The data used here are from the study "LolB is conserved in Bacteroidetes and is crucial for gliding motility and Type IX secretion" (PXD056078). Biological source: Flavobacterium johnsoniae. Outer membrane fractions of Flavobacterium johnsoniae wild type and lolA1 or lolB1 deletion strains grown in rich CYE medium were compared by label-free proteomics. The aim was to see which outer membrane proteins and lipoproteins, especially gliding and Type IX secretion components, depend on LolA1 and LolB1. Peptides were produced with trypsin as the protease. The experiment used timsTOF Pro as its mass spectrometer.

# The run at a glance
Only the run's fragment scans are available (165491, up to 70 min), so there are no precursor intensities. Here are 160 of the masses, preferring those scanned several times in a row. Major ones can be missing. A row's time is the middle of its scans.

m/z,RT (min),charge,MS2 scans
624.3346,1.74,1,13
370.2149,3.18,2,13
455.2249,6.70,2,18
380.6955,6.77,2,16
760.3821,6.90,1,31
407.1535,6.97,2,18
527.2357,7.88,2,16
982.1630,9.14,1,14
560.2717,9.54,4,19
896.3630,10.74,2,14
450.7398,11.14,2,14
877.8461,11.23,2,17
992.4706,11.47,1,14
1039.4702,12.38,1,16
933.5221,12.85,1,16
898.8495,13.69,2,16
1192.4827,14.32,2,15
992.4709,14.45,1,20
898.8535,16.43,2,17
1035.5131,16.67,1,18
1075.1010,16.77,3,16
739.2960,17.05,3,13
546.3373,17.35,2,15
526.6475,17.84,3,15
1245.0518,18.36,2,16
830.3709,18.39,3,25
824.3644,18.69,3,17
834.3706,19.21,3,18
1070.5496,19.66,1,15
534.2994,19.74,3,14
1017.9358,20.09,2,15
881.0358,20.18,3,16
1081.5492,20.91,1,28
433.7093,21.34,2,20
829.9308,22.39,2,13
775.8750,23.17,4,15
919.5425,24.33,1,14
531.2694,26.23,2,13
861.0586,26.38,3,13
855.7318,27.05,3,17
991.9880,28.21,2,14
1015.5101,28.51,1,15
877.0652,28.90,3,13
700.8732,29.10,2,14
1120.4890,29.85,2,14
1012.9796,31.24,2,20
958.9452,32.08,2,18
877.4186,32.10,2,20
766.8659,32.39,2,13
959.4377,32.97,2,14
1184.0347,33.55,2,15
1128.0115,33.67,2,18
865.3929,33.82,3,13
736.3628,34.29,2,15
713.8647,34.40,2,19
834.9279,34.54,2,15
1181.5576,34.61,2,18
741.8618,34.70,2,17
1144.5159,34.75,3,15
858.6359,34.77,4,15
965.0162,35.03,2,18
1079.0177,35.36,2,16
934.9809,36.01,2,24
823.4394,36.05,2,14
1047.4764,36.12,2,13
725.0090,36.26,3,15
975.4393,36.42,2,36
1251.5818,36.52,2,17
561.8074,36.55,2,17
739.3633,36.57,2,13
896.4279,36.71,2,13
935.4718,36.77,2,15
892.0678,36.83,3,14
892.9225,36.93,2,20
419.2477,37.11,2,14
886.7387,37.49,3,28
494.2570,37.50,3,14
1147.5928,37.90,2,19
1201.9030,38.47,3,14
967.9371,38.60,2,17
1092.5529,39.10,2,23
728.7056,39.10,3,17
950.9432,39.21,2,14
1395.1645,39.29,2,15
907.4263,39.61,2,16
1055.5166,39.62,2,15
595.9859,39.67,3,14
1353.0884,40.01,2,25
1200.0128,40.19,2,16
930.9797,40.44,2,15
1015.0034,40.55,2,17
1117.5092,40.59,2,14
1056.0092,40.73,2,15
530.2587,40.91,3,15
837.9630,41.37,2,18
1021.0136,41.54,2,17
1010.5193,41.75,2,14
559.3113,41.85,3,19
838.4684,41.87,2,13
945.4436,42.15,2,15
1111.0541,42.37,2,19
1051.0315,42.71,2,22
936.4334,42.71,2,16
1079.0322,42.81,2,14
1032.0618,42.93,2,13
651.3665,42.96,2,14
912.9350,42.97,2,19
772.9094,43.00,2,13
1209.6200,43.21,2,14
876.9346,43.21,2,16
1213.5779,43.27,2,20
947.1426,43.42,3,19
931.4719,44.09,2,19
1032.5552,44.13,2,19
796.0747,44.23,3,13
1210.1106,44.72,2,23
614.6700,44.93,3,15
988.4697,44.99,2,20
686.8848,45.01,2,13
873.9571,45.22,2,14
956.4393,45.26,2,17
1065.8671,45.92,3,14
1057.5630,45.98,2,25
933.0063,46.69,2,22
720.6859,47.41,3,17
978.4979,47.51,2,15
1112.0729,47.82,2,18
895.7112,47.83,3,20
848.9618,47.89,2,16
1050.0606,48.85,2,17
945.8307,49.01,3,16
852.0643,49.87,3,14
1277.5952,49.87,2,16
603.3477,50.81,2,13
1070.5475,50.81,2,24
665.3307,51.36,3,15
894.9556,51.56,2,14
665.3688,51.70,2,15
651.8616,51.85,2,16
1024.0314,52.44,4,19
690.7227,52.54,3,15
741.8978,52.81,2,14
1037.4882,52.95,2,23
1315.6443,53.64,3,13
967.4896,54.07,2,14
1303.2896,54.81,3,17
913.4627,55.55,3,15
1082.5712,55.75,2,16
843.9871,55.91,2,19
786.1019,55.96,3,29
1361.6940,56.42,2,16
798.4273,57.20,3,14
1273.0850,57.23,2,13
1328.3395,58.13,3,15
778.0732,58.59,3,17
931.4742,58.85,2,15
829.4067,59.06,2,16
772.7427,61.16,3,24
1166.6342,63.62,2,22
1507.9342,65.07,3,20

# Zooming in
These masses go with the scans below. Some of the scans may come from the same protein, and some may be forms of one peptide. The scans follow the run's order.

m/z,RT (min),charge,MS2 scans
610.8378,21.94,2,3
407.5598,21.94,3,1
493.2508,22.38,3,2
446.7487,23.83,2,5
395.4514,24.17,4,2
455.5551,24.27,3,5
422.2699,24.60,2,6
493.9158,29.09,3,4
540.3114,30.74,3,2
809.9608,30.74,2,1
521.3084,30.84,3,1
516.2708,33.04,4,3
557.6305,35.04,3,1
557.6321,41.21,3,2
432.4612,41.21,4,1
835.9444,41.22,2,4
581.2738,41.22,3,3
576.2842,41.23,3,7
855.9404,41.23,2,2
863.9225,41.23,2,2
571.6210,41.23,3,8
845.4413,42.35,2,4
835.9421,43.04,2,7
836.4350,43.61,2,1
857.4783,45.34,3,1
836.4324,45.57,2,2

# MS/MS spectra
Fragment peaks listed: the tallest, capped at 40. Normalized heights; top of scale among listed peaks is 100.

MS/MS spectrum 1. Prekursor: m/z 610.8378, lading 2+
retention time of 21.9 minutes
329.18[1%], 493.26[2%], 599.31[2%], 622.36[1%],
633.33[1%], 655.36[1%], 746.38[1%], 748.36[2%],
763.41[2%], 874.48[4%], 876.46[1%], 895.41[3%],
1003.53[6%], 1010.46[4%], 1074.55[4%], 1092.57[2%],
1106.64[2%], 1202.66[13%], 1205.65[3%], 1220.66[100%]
Peaks accounted for: 622.36 -> y5, 599.31 -> b5, 746.38 -> b6, 874.48 -> b7, 1003.53 -> b8, 1074.55 -> b9, 329.18 -> y3-H2O, 876.46 -> y7-NH3, 493.26 -> b8-H2O++, 1220.66 -> p
Candidates, best first:
* DVLRDFKEAK | high, 90%

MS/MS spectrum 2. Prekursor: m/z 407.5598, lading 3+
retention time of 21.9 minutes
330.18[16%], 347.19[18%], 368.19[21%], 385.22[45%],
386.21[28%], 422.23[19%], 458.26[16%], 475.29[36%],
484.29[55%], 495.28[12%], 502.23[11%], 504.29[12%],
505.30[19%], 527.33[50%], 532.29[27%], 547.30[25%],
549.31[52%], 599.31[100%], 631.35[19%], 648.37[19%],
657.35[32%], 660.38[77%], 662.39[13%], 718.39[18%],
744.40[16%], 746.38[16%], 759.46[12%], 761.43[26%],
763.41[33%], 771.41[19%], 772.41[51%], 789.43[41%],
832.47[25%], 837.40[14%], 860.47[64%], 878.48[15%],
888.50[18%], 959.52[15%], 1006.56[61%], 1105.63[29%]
Peaks accounted for: 347.19 -> y3, 475.29 -> y4, 1006.56 -> y8, 1105.63 -> y9, 484.29 -> b4, 599.31 -> b5, 746.38 -> b6, 458.26 -> y4-NH3, 495.28 -> y8-NH3++, 718.39 -> a6, 385.22 -> internal LRD, 532.29 -> internal LRDF, 547.30 -> internal RDFK
Candidates, best first:
* DVLRDFKEAK | very high, 99%

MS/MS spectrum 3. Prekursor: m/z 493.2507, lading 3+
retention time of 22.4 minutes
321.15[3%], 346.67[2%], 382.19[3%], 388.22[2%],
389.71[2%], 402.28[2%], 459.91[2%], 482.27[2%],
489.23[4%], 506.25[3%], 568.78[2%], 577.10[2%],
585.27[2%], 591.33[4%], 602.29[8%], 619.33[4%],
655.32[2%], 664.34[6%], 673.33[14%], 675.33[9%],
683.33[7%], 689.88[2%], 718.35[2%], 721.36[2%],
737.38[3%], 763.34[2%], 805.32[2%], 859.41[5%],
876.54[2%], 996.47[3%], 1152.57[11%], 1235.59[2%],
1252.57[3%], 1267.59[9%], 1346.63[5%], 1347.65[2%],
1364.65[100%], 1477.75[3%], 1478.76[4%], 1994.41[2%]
Peaks accounted for: 602.29 -> y4, 673.33 -> y5, 859.41 -> y6, 996.47 -> y7, 1152.57 -> y8, 1267.59 -> y9, 1364.65 -> y10, 482.27 -> b4, 619.33 -> b5, 321.15 -> y2-NH3, 585.27 -> y4-NH3, 655.32 -> y5-H2O, 1346.63 -> y10-H2O, 506.25 -> internal PDRH
Candidates, best first:
* IPDRHWATYYR | very high, 99%

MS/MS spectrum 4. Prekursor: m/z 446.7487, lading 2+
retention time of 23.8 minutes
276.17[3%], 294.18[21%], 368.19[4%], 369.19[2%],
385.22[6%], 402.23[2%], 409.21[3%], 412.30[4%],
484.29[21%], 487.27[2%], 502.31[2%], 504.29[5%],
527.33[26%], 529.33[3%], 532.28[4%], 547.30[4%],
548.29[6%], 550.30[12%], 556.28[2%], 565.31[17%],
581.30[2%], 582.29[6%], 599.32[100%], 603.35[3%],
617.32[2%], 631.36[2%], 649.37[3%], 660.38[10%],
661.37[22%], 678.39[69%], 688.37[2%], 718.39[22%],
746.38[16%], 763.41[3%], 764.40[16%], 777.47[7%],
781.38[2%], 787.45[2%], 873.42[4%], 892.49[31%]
Relative to scan 2, this peptide measures about 328.17 Da lighter. The peaks in common include that scan's b4, b5 and b6. Shifted by that mass: scan 2's y8 to 678.39 (y5 here), y9 to 777.47 (y6 here).
Peaks accounted for: 294.18 -> y2, 409.21 -> y3, 565.31 -> y4, 678.39 -> y5, 777.47 -> y6, 484.29 -> b4, 599.32 -> b5, 746.38 -> b6, 547.30 -> y4-H2O, 548.29 -> y4-NH3, 660.38 -> y5-H2O, 661.37 -> y5-NH3, 581.30 -> b5-H2O, 582.29 -> b5-NH3, 718.39 -> a6, 892.49 -> p, 385.22 -> internal LRD
Candidates, best first:
* DVLRDFK | very high, 99%

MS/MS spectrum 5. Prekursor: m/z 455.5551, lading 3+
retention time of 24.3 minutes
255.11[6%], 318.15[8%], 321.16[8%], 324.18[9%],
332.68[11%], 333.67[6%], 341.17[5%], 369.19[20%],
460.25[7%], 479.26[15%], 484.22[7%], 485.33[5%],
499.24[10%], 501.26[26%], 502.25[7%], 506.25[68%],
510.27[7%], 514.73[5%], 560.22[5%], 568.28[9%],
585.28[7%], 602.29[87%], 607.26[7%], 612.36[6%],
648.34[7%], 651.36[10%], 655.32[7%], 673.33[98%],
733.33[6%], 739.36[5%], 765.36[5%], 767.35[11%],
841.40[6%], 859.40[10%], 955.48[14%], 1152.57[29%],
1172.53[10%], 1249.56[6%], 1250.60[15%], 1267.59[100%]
Against scan 3, the neutral mass is about 113.09 Da lighter. Shared peaks include that scan's y4, y5, y6, y8 and y9. Shifted by that mass: scan 3's b4 to 369.19 (b3 here), b5 to 506.25 (b4 here).
Peaks accounted for: 602.29 -> y4, 673.33 -> y5, 859.40 -> y6, 1152.57 -> y8, 1267.59 -> y9, 369.19 -> b3, 506.25 -> b4, 321.16 -> y2-NH3, 484.22 -> y3-NH3, 655.32 -> y5-H2O, 841.40 -> y6-H2O, 568.28 -> y8-NH3++, 1172.53 -> b9-H2O
Candidates, best first:
* PDRHWATYYR | very high, 99%

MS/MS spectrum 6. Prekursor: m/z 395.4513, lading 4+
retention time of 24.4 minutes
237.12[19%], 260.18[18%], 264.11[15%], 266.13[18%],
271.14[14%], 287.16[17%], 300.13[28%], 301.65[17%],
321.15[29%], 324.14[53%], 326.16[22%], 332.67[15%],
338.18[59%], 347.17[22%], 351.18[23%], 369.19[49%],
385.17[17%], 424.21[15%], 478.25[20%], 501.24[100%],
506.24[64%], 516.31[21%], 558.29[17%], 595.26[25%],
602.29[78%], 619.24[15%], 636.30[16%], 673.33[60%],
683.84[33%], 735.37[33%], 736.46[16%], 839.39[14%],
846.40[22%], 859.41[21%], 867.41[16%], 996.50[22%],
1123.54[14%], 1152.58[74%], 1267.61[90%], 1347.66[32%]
Relative to scan 3, this peptide measures about 101.05 Da heavier. Recurring here: scan 3's y4, y5, y6, y8 and y9.
Peaks accounted for: 338.18 -> y2, 501.24 -> y3, 602.29 -> y4, 301.65 -> y4++, 673.33 -> y5, 859.41 -> y6, 1152.58 -> y8, 1267.61 -> y9, 506.24 -> internal PDRH
Candidates, best first:
* TIPDRHWATYYR | very high, 99%

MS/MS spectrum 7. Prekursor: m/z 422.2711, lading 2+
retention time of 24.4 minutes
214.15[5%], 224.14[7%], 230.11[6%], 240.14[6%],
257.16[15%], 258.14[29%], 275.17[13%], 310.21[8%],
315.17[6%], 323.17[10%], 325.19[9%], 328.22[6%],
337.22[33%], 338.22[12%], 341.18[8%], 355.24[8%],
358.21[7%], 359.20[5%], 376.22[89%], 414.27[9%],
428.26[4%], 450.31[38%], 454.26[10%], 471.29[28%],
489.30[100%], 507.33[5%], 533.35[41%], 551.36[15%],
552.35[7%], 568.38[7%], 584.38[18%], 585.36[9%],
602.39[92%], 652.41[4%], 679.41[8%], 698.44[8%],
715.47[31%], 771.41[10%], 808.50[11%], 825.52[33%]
Peaks accounted for: 275.17 -> y2, 376.22 -> y3, 489.30 -> y4, 602.39 -> y5, 715.47 -> y6, 355.24 -> b3, 257.16 -> y2-H2O, 258.14 -> y2-NH3, 358.21 -> y3-H2O, 359.20 -> y3-NH3, 471.29 -> y4-H2O, 584.38 -> y5-H2O, 585.36 -> y5-NH3, 698.44 -> y6-NH3, 224.14 -> b2-H2O, 337.22 -> b3-H2O, 450.31 -> b4-H2O, 551.36 -> b5-H2O, 679.41 -> b6-H2O, 214.15 -> a2, 230.11 -> internal TQ, 310.21 -> internal LLT-H2O, 328.22 -> internal LLT
Candidates, best first:
* QLLLTQK | very high, 99%

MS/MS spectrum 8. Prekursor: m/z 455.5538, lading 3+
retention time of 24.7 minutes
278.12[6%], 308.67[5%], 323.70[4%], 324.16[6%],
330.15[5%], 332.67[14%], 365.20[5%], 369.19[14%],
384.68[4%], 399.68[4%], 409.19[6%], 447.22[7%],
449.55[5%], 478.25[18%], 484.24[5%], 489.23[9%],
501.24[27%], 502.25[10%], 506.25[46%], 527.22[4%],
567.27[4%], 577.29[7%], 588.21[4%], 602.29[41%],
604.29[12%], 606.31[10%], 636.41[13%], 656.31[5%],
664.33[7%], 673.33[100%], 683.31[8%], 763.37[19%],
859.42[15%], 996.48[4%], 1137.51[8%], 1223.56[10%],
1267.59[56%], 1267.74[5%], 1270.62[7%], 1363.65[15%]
Same precursor as scan 5 and at about the same time. Shared peaks include that scan's b3, b4, y4, y5 and y9.
Peaks accounted for: 501.24 -> y3, 602.29 -> y4, 673.33 -> y5, 859.42 -> y6, 996.48 -> y7, 1267.59 -> y9, 369.19 -> b3, 506.25 -> b4, 763.37 -> b6, 656.31 -> y5-NH3, 489.23 -> b4-NH3, 478.25 -> a4, 449.55 -> p-H2O+++
Candidates, best first:
* PDRHWATYYR | very high, 99%

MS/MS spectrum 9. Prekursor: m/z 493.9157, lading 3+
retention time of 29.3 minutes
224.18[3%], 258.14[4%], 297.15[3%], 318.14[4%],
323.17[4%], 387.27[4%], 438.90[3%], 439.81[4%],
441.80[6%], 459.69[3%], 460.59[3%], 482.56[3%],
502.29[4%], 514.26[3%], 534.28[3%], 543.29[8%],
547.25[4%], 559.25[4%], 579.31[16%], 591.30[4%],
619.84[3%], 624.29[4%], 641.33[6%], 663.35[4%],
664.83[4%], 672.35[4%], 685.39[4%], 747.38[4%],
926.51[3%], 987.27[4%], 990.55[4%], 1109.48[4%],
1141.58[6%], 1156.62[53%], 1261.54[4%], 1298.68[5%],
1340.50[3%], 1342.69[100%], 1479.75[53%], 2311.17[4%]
Peaks accounted for: nothing assigned
Candidates, best first: no peptide assigned

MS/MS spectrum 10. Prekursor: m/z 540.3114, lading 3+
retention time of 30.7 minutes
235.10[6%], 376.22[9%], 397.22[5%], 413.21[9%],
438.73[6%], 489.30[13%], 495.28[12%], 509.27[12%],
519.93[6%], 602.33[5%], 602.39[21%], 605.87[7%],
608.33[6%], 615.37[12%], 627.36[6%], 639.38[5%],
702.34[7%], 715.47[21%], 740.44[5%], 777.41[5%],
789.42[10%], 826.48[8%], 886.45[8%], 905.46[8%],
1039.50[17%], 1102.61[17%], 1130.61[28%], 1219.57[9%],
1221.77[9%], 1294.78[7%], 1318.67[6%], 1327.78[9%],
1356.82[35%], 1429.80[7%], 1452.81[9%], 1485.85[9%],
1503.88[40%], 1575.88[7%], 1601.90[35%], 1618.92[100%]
Peaks accounted for: 376.22 -> y3, 489.30 -> y4, 602.39 -> y5, 715.47 -> y6, 1356.82 -> y11, 1503.88 -> y12, 509.27 -> b8++, 1130.61 -> b9, 605.87 -> y10-H2O++, 886.45 -> b7-H2O, 1618.92 -> p
Candidates, best first:
* DFKEAK(+57.02)QLLLTQK | low, 40%
* DFK(+57.02)EAKQLLLTQK | very low, 30%
Too few site-determining ions to place the modification firmly.

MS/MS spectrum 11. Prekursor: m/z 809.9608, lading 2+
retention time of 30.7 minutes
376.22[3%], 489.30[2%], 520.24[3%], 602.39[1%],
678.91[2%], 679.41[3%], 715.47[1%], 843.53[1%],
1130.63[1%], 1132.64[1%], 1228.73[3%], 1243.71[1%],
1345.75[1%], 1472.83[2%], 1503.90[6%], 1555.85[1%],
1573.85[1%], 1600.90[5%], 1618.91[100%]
Relative to scan 7, this peptide measures about 775.38 Da heavier. Shared peaks include scan 7's y3, y4, y5 and y6. Shifted by that mass: that scan's b3 to 1130.63 (b9 here).
Peaks accounted for: 376.22 -> y3, 489.30 -> y4, 602.39 -> y5, 715.47 -> y6, 843.53 -> y7, 1228.73 -> y10, 678.91 -> y11++, 1503.90 -> y12, 520.24 -> b4, 1130.63 -> b9, 1243.71 -> b10, 1472.83 -> b12, 1618.91 -> p
Candidates, best first:
* DFKEAK(+57.02)QLLLTQK | moderate, 75%

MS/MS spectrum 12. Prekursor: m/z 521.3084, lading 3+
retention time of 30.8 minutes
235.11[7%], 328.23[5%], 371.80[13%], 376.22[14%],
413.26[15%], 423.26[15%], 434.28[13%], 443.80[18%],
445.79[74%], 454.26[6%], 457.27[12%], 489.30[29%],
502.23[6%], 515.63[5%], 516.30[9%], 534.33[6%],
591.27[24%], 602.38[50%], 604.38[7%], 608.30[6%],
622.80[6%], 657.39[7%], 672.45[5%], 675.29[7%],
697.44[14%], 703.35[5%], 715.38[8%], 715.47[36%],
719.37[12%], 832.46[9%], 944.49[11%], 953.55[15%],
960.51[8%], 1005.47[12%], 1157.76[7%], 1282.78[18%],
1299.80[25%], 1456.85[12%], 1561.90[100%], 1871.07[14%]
Compared with scan 7, the neutral mass is about 718.38 Da heavier. Recurring here: scan 7's y3, y4, y5 and y6.
Peaks accounted for: 376.22 -> y3, 489.30 -> y4, 602.38 -> y5, 715.47 -> y6, 1299.80 -> y11, 591.27 -> b5, 719.37 -> b6, 960.51 -> b8, 413.26 -> y7-H2O++, 1282.78 -> y11-NH3, 502.23 -> b4-H2O, 235.11 -> a2, 515.63 -> p-NH3+++, 1561.90 -> p
Candidates, best first:
* DFKEAKQLLLTQK | high, 90%

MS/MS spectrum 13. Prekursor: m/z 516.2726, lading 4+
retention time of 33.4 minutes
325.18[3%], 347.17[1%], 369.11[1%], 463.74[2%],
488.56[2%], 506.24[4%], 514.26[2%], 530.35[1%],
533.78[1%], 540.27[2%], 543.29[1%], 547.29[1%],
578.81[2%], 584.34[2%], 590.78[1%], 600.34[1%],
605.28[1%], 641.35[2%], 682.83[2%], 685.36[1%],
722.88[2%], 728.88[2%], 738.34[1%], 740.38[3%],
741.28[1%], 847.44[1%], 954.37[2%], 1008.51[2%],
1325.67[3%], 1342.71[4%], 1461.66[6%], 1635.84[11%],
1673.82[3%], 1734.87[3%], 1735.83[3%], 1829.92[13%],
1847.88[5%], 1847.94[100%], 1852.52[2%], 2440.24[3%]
Compared with scan 6, the neutral mass is about 483.29 Da heavier. Moved by the same mass, divided by the ion's charge: scan 6's y4++ to 543.29 (y8++ here), y6 to 1342.71 (y10 here), y8 to 1635.84 (y12 here).
Peaks accounted for: 543.29 -> y8++, 578.81 -> y9++, 1342.71 -> y10, 740.38 -> y11++, 1635.84 -> y12, 1847.94 -> y14, 1325.67 -> y10-NH3, 1829.92 -> y14-H2O, 506.24 -> internal PDRH
Candidates, best first:
* TIPDRHWATYYRDVLR | high, 90%

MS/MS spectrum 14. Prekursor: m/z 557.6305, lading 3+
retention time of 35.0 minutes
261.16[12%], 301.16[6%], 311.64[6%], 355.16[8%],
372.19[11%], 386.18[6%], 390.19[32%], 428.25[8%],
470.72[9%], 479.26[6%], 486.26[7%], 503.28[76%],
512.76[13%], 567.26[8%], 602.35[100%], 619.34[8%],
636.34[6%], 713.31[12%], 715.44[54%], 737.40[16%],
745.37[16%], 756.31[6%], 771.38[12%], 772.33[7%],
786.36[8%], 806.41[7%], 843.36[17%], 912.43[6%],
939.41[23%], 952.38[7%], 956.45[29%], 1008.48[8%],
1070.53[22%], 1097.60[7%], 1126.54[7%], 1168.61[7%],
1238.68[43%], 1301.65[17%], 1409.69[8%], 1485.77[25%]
Peaks accounted for: 261.16 -> y2, 390.19 -> y3, 503.28 -> y4, 602.35 -> y5, 715.44 -> y6, 1097.60 -> y10, 619.34 -> y12++, 1485.77 -> y14, 843.36 -> b9, 956.45 -> b10, 1168.61 -> b12, 372.19 -> y3-H2O, 486.26 -> y4-NH3, 939.41 -> b10-NH3
Candidates, best first:
* ANFTGT(-18.01)PDGLIVIENK | low, 55%
* ANFT(-18.01)GTPDGLIVIENK | very low, 25%
* ANFTGTPD(-18.01)GLIVIENK | very low, 10%
Too few site-determining ions to place the modification firmly.

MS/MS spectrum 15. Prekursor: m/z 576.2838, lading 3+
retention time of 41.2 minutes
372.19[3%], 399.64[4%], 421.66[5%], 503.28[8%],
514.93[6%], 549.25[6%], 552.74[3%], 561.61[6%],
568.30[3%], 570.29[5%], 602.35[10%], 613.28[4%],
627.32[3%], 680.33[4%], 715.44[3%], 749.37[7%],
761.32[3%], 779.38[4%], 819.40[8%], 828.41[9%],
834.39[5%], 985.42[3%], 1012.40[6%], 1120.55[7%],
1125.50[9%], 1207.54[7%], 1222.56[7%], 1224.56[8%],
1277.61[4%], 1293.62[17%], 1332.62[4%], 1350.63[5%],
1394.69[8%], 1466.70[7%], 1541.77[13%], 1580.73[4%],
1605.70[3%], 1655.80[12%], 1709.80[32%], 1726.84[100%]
Peaks accounted for: 503.28 -> y4, 602.35 -> y5, 715.44 -> y6, 568.30 -> y10++, 1293.62 -> y12, 1394.69 -> y13, 1541.77 -> y14, 1655.80 -> y15, 828.41 -> y15++, 1012.40 -> b10, 1125.50 -> b11, 1224.56 -> b12, 1466.70 -> b14, 1580.73 -> b15, 372.19 -> y3-H2O, 819.40 -> y15-H2O++, 1207.54 -> b12-NH3, 570.29 -> p-H2O+++, 1726.84 -> p
Candidates, best first:
* ANFTGTPDGLIVIENK with a calcium ion in place of two protons (+37.947 Da); the site is not settled | high, 90%

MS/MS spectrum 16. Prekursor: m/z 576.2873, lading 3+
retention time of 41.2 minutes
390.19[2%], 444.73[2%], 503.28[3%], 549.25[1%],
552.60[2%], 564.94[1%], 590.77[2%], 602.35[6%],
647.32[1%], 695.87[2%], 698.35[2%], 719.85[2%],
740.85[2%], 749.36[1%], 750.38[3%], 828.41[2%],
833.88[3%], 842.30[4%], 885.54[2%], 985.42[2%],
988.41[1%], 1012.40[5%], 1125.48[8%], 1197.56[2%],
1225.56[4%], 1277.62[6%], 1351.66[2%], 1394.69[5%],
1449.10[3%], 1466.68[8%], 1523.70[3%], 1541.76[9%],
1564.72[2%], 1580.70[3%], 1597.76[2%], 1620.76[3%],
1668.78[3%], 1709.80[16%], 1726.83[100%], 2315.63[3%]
The same precursor as scan 15 and at about the same time. A modification may sit on another residue here, which would move the fragments between the two sites. Recurring here: that scan's b10, b11, b14, y4, y5, y13, y14 and y15++.
Peaks accounted for: 503.28 -> y4, 602.35 -> y5, 885.54 -> y8, 647.32 -> y12++, 1394.69 -> y13, 1541.76 -> y14, 828.41 -> y15++, 552.60 -> y15+++, 842.30 -> b8, 1012.40 -> b10, 1125.48 -> b11, 1466.68 -> b14, 1726.83 -> p
Candidates, best first:
* ANFTGTPDGLIVIENK with a potassium ion in place of a proton (+37.956 Da) (unlocalised) | high, 90%

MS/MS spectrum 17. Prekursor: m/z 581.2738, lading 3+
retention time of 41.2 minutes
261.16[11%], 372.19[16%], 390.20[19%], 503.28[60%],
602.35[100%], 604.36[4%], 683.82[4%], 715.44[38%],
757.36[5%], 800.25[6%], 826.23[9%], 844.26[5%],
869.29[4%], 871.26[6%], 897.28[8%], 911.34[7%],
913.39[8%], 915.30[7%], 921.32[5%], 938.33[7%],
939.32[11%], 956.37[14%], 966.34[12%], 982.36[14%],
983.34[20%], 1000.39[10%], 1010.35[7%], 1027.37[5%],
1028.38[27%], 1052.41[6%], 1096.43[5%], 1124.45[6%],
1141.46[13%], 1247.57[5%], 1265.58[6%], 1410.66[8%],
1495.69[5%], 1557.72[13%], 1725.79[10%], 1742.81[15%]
Peaks accounted for: 261.16 -> y2, 390.20 -> y3, 503.28 -> y4, 602.35 -> y5, 715.44 -> y6, 1027.37 -> b10, 372.19 -> y3-H2O, 1010.35 -> b10-NH3
Candidates, best first:
* ANFTGTPDGLIVIENK, carrying an iron(III) ion in place of three protons (+52.911 Da) at an undetermined site | low, 40%

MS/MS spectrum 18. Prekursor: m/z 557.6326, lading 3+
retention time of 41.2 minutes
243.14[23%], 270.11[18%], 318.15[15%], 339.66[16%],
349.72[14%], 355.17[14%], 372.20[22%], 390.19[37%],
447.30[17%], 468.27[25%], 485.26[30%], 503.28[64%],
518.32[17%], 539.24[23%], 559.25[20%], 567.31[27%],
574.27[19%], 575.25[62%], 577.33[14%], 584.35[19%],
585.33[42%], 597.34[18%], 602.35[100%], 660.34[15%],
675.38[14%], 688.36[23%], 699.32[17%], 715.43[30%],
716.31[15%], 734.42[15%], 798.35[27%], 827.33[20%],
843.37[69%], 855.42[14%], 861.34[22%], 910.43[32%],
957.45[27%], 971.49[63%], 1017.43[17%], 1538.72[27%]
Peaks accounted for: 390.19 -> y3, 503.28 -> y4, 602.35 -> y5, 715.43 -> y6, 843.37 -> b9, 372.20 -> y3-H2O, 485.26 -> y4-H2O, 243.14 -> y4-H2O++, 584.35 -> y5-H2O, 585.33 -> y5-NH3, 574.27 -> b6-H2O, 575.25 -> b6-NH3, 577.33 -> internal PD(-18.01)GLIV
Candidates, best first:
* ANFTGTPD(-18.01)GLIVIENK | very low, 15%
* ANFT(-18.01)GTPDGLIVIENK | very low, 10%
* ANFTGT(-18.01)PDGLIVIENK | very low, 10%
Too few site-determining ions to place the modification firmly.

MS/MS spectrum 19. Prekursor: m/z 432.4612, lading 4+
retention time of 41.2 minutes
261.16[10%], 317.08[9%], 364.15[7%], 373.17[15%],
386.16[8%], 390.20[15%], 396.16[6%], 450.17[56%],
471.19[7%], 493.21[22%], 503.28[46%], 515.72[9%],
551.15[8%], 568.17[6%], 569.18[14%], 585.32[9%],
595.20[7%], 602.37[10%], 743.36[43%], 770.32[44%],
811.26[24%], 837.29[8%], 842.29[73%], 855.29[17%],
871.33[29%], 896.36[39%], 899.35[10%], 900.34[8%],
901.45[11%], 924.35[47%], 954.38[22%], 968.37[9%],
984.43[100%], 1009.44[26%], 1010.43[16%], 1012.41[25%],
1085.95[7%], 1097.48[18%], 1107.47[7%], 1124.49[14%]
Peaks accounted for: 261.16 -> y2, 390.20 -> y3, 503.28 -> y4, 842.29 -> b8, 899.35 -> b9, 1012.41 -> b10, 373.17 -> y3-NH3, 585.32 -> y5-NH3, 1107.47 -> b11-H2O
Candidates, best first:
* ANFTGTPDGLIVIENK and a potassium ion in place of a proton (+37.956 Da), position not fixed by the fragments | low, 40%

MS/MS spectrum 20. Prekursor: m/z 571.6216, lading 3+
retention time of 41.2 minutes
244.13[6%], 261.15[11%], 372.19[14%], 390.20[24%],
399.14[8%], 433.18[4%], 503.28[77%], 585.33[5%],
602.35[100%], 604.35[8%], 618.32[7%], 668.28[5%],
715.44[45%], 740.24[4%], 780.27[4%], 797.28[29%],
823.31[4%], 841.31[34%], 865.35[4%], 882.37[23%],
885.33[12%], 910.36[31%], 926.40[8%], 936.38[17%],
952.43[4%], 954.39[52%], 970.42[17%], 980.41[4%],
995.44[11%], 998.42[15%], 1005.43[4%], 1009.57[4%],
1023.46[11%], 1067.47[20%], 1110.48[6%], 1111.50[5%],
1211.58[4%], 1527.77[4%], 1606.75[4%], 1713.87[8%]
Peaks accounted for: 261.15 -> y2, 390.20 -> y3, 503.28 -> y4, 602.35 -> y5, 715.44 -> y6, 1527.77 -> y14, 885.33 -> b9, 998.42 -> b10, 1111.50 -> b11, 244.13 -> y2-NH3, 372.19 -> y3-H2O, 585.33 -> y5-NH3, 980.41 -> b10-H2O, 970.42 -> a10
Candidates, best first:
* ANFTGTPDGLIVIENK plus an aluminium ion in place of three protons (+23.958 Da), site not determined | low, 40%

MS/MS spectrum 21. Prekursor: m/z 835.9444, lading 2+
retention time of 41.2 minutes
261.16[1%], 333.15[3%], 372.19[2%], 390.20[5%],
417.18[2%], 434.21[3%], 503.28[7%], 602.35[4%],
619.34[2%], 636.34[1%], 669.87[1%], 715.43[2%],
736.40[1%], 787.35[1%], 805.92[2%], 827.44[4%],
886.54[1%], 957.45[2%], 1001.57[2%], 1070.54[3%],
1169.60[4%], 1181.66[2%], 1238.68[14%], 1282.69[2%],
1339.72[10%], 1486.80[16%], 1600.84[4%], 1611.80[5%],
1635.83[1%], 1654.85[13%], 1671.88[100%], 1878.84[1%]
Peaks accounted for: 261.16 -> y2, 390.20 -> y3, 503.28 -> y4, 602.35 -> y5, 715.43 -> y6, 619.34 -> y12++, 669.87 -> y13++, 333.15 -> b3, 434.21 -> b4, 372.19 -> y3-H2O, 417.18 -> b4-NH3, 827.44 -> p-NH3++
Candidates, best first:
* ANFTGT(-18.01)PDGLIVIENK | very low, 20%
* ANFTGTPD(-18.01)GLIVIENK | very low, 15%
Too few site-determining ions to place the modification firmly.

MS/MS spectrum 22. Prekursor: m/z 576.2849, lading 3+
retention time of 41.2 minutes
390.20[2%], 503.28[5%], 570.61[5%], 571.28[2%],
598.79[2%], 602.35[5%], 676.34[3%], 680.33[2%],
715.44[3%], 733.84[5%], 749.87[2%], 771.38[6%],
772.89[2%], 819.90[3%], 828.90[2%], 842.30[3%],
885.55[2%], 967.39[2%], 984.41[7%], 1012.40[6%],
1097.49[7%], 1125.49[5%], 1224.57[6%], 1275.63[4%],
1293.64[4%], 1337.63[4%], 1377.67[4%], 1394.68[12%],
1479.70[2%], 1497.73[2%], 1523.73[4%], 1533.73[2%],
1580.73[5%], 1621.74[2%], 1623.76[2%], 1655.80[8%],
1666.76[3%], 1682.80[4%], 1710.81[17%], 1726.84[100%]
The same precursor as scan 16 and at about the same time. Shared peaks include that scan's b8, b10, b11, y4, y5, y8 and y13.
Peaks accounted for: 390.20 -> y3, 503.28 -> y4, 602.35 -> y5, 715.44 -> y6, 885.55 -> y8, 1293.64 -> y12, 1394.68 -> y13, 771.38 -> y14++, 1655.80 -> y15, 842.30 -> b8, 1012.40 -> b10, 1125.49 -> b11, 1224.57 -> b12, 1337.63 -> b13, 1580.73 -> b15, 1275.63 -> y12-H2O, 1377.67 -> y13-NH3, 1523.73 -> y14-H2O, 819.90 -> y15-NH3++, 984.41 -> a10, 570.61 -> p-NH3+++, 1726.84 -> p
Candidates, best first:
* ANFTGTPDGLIVIENK plus a potassium ion in place of a proton (+37.956 Da), site not determined | high, 90%

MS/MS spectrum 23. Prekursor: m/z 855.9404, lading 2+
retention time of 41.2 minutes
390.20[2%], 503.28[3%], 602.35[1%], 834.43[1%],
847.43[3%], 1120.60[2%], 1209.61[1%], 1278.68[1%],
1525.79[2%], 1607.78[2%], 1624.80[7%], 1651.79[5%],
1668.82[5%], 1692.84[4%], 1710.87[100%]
Peaks accounted for: 390.20 -> y3, 503.28 -> y4, 602.35 -> y5, 1525.79 -> y14, 847.43 -> p-NH3++, 1710.87 -> p
Candidates, best first:
* ANFTGTPDGLIVIENK plus a sodium ion in place of a proton (+21.982 Da), site not determined | low, 40%

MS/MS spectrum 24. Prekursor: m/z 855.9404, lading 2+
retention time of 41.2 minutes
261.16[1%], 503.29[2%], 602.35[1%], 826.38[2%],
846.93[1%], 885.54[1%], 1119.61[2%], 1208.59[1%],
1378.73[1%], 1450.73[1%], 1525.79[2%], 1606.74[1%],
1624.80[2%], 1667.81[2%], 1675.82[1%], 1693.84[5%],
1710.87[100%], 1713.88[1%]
Peaks accounted for: 261.16 -> y2, 503.29 -> y4, 602.35 -> y5, 885.54 -> y8, 1119.61 -> y10, 1378.73 -> y13, 1525.79 -> y14, 1208.59 -> b12, 1450.73 -> b14, 846.93 -> p-H2O++, 1710.87 -> p
Candidates, best first:
* ANFTGTPDGLIVIENK + a sodium ion in place of a proton (+21.982 Da) (site open) | low, 40%

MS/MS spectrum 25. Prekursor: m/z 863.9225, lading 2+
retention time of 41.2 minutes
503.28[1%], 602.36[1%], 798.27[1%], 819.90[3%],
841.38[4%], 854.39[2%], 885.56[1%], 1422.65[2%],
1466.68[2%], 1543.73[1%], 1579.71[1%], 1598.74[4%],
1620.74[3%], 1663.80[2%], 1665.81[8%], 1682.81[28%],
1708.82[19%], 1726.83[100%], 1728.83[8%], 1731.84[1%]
Peaks accounted for: 503.28 -> y4, 602.36 -> y5, 1466.68 -> b14, 819.90 -> y15-NH3++, 1726.83 -> p
Candidates, best first:
* ANFTGTPDGLIVIENK and a calcium ion in place of two protons (+37.947 Da), position not fixed by the fragments | low, 40%

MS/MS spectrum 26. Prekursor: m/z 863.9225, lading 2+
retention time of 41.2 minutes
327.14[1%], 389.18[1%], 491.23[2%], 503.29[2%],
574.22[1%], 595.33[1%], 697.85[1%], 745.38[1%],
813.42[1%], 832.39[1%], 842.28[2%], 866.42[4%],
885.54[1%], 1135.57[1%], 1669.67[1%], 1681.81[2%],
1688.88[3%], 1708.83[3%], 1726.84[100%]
Peaks accounted for: 885.54 -> y8, 1135.57 -> y10, 697.85 -> y13++, 491.23 -> b5, 1726.84 -> p
Candidates, best first:
* ANFTGTPDGLIVIENK with a calcium ion in place of two protons (+37.947 Da); the site is not settled | low, 40%

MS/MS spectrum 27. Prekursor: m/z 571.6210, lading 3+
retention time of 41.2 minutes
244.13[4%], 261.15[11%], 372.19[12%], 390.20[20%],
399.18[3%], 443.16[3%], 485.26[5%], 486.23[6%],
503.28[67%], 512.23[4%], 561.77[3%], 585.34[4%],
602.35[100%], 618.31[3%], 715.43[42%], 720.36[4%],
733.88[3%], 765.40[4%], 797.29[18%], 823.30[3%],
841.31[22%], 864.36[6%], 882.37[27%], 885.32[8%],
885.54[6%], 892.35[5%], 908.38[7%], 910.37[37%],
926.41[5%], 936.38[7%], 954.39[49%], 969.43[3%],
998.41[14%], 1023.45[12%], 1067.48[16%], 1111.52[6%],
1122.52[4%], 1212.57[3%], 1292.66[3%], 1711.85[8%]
Peaks accounted for: 261.15 -> y2, 390.20 -> y3, 503.28 -> y4, 602.35 -> y5, 715.43 -> y6, 885.54 -> y8, 885.32 -> b9, 998.41 -> b10, 244.13 -> y2-NH3, 372.19 -> y3-H2O
Candidates, best first:
* ANFTGTPDGLIVIENK with an aluminium ion in place of three protons (+23.958 Da) (unlocalised) | low, 40%

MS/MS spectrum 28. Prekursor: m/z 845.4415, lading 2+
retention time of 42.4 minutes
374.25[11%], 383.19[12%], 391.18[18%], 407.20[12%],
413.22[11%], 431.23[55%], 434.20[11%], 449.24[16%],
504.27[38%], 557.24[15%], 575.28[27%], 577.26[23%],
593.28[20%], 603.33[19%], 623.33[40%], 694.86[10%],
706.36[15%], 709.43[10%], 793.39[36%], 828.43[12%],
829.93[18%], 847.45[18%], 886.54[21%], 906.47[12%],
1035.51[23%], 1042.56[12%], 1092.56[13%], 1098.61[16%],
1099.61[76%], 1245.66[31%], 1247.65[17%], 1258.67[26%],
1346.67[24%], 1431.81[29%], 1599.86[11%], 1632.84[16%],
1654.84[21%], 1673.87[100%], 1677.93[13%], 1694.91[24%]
Peaks accounted for: 391.18 -> y3, 504.27 -> y4, 603.33 -> y5, 886.54 -> y8, 1098.61 -> y10, 434.20 -> b4
Candidates, best first:
* ANFTGTPDGLIVIEN(+0.98)K | very low, 35%

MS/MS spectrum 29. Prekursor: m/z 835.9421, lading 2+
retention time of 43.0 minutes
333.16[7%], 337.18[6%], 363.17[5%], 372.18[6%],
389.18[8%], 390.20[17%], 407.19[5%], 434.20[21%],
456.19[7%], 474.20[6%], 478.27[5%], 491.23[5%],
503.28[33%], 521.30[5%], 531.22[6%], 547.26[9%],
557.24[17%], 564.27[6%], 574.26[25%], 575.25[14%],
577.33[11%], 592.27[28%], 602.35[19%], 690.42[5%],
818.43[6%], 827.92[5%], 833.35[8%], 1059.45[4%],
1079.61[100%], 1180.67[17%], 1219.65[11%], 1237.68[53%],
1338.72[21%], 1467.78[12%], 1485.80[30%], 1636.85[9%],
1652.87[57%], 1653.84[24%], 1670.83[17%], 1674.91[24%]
Compared with scan 15, this peptide measures about 55.96 Da lighter. Recurring here: scan 15's y4 and y5. Moved by the same mass: that scan's y12 to 1237.68, y13 to 1338.72, y14 to 1485.80.
Peaks accounted for: 390.20 -> y3, 503.28 -> y4, 602.35 -> y5, 1079.61 -> y10, 1180.67 -> y11, 1237.68 -> y12, 1338.72 -> y13, 1485.80 -> y14, 333.16 -> b3, 434.20 -> b4, 491.23 -> b5, 592.27 -> b6, 372.18 -> y3-H2O, 1467.78 -> y14-H2O, 474.20 -> b5-NH3, 574.26 -> b6-H2O, 575.25 -> b6-NH3, 363.17 -> internal NFT, 407.19 -> internal FTGT, 478.27 -> internal PD(-18.01)GLI, 577.33 -> internal PD(-18.01)GLIV
Candidates, best first:
* ANFTGTPD(-18.01)GLIVIENK | moderate, 80%

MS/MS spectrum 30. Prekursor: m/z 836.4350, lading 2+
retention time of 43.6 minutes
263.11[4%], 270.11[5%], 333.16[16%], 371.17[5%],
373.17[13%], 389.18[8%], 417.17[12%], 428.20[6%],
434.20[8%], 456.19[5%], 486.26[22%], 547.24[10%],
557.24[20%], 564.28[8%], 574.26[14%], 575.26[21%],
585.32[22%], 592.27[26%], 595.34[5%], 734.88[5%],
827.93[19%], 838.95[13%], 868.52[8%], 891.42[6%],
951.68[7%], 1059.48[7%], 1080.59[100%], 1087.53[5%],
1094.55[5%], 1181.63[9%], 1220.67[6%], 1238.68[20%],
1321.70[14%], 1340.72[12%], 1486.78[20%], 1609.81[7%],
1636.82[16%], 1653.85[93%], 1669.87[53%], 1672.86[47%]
Peaks accounted for: 373.17 -> y3, 486.26 -> y4, 585.32 -> y5, 868.52 -> y8, 1080.59 -> y10, 1181.63 -> y11, 1238.68 -> y12, 1486.78 -> y14, 333.16 -> b3, 434.20 -> b4, 592.27 -> b6, 1087.53 -> b11, 1220.67 -> y12-H2O, 1321.70 -> y13-H2O, 734.88 -> y14-H2O++, 417.17 -> b4-NH3, 574.26 -> b6-H2O, 575.26 -> b6-NH3, 564.28 -> a6, 827.93 -> p-NH3++, 270.11 -> internal PDG
Candidates, best first:
* ANFTGTPDGLIVIEN(-17.03)K | moderate, 75%

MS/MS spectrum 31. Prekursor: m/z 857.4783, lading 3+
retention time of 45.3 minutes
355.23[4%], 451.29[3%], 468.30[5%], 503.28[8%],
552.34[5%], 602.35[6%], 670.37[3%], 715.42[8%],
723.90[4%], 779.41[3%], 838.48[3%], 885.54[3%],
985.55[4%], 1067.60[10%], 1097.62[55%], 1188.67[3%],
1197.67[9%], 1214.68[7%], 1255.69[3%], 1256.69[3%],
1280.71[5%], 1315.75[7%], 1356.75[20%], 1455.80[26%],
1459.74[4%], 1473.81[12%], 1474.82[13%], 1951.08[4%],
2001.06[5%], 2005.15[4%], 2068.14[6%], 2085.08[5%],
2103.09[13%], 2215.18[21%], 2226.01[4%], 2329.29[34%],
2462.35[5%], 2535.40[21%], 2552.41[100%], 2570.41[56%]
Compared with scan 7, the neutral mass is about 1726.89 Da heavier. Shared peaks include that scan's b3. Moved by the same mass: that scan's y3 to 2103.09 (y19 here), y5 to 2329.29 (y21 here).
Peaks accounted for: 503.28 -> y4, 602.35 -> y5, 715.42 -> y6, 885.54 -> y8, 1097.62 -> y10, 1255.69 -> y12, 1356.75 -> y13, 2103.09 -> y19, 2329.29 -> y21, 355.23 -> b3, 1067.60 -> b9, 1214.68 -> b10, 1315.75 -> b11, 1473.81 -> b13, 2068.14 -> b19, 670.37 -> y13-NH3++, 2085.08 -> y19-H2O, 451.29 -> b4-NH3, 552.34 -> b5-NH3, 1197.67 -> b10-NH3, 1455.80 -> b13-H2O, 1951.08 -> b18-H2O, 2570.41 -> p, 1256.69 -> y12 M+1, 1474.82 -> b13 M+1
Candidates, best first:
* QLLLTQK(+57.02)ANFTGTPDGLIVIENK | moderate, 70%

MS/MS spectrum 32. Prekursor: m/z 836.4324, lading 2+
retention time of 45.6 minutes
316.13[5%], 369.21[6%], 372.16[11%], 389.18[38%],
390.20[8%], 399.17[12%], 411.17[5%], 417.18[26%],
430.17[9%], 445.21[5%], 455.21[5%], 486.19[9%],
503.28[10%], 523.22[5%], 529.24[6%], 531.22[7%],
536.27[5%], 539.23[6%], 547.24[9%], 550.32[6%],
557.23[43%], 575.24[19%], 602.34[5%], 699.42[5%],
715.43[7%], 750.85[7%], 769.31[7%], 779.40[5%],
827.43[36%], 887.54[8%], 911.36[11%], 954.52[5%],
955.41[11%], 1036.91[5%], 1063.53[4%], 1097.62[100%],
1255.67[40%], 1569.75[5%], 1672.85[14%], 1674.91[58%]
Peaks accounted for: 390.20 -> y3, 503.28 -> y4, 715.43 -> y6, 1097.62 -> y10, 1255.67 -> y12, 316.13 -> b3, 417.18 -> b4, 575.24 -> b6, 399.17 -> b4-H2O, 557.23 -> b6-H2O, 769.31 -> b8-H2O, 389.18 -> a4, 827.43 -> p-H2O++
Candidates, best first:
* AN(-17.03)FTGTPDGLIVIENK | low, 40%

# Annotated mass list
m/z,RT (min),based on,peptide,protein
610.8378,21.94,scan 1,DVLRDFKEAK,RagB/SusD domain protein (A5FMX2)
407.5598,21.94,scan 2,DVLRDFKEAK,RagB/SusD domain protein (A5FMX2)
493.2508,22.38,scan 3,IPDRHWATYYR,RagB/SusD domain protein (A5FMX2)
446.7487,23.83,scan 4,DVLRDFK,RagB/SusD domain protein (A5FMX2)
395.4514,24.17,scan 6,TIPDRHWATYYR,RagB/SusD domain protein (A5FMX2)
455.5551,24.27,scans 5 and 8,PDRHWATYYR,RagB/SusD domain protein (A5FMX2)
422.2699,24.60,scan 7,QLLLTQK,RagB/SusD domain protein (A5FMX2)
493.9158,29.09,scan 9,no label,-
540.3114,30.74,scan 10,DFKEAK(+57.02)QLLLTQK (only a guess),"RagB/SusD domain protein (A5FMX2), if the peptide is right"
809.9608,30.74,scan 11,DFKEAK(+57.02)QLLLTQK (uncertain),"RagB/SusD domain protein (A5FMX2), if the peptide is right"
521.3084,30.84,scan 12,DFKEAKQLLLTQK,RagB/SusD domain protein (A5FMX2)
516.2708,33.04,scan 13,TIPDRHWATYYRDVLR,RagB/SusD domain protein (A5FMX2)
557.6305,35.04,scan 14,ANFTGT(-18.01)PDGLIVIENK (site uncertain),RagB/SusD domain protein (A5FMX2)
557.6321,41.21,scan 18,ANFTGTPD(-18.01)GLIVIENK (only a guess),"RagB/SusD domain protein (A5FMX2), if the peptide is right"
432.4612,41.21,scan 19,"ANFTGTPDGLIVIENK plus a potassium ion in place of a proton (+37.956 Da), site not determined (only a guess)","RagB/SusD domain protein (A5FMX2), if the peptide is right"
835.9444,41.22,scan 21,ANFTGT(-18.01)PDGLIVIENK (only a guess),"RagB/SusD domain protein (A5FMX2), if the peptide is right"
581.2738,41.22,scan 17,ANFTGTPDGLIVIENK with an iron(III) ion in place of three protons (+52.911 Da) (unlocalised) (only a guess),"RagB/SusD domain protein (A5FMX2), if the peptide is right"
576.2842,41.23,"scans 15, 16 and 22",ANFTGTPDGLIVIENK with a calcium ion in place of two protons (+37.947 Da) (unlocalised),RagB/SusD domain protein (A5FMX2)
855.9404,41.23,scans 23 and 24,"ANFTGTPDGLIVIENK, carrying a sodium ion in place of a proton (+21.982 Da) at an undetermined site (only a guess)","RagB/SusD domain protein (A5FMX2), if the peptide is right"
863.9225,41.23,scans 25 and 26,ANFTGTPDGLIVIENK + a calcium ion in place of two protons (+37.947 Da) (site open) (only a guess),"RagB/SusD domain protein (A5FMX2), if the peptide is right"
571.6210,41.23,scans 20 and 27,ANFTGTPDGLIVIENK with an aluminium ion in place of three protons (+23.958 Da); the site is not settled (only a guess),"RagB/SusD domain protein (A5FMX2), if the peptide is right"
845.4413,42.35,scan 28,ANFTGTPDGLIVIEN(+0.98)K (only a guess),"RagB/SusD domain protein (A5FMX2), if the peptide is right"
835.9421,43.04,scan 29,ANFTGTPD(-18.01)GLIVIENK (uncertain),"RagB/SusD domain protein (A5FMX2), if the peptide is right"
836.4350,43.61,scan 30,ANFTGTPDGLIVIEN(-17.03)K (uncertain),"RagB/SusD domain protein (A5FMX2), if the peptide is right"
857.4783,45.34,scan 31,QLLLTQK(+57.02)ANFTGTPDGLIVIENK (uncertain),"RagB/SusD domain protein (A5FMX2), if the peptide is right"
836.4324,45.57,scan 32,AN(-17.03)FTGTPDGLIVIENK (only a guess),"RagB/SusD domain protein (A5FMX2), if the peptide is right"

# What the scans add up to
- Scans 1, 2, 3, 4, 5, 6, 7, 8, 12, 13, 14, 15, 16 and 22: 9 peptides of RagB/SusD domain protein (Fjoh_0404, A5FMX2). These scans cover residues 86-130 of its 488 residues. Scans 10, 11, 17, 18, 19, 20, 21, 23, 24, 25, 26, 27, 28, 29, 30, 31 and 32 may belong here too.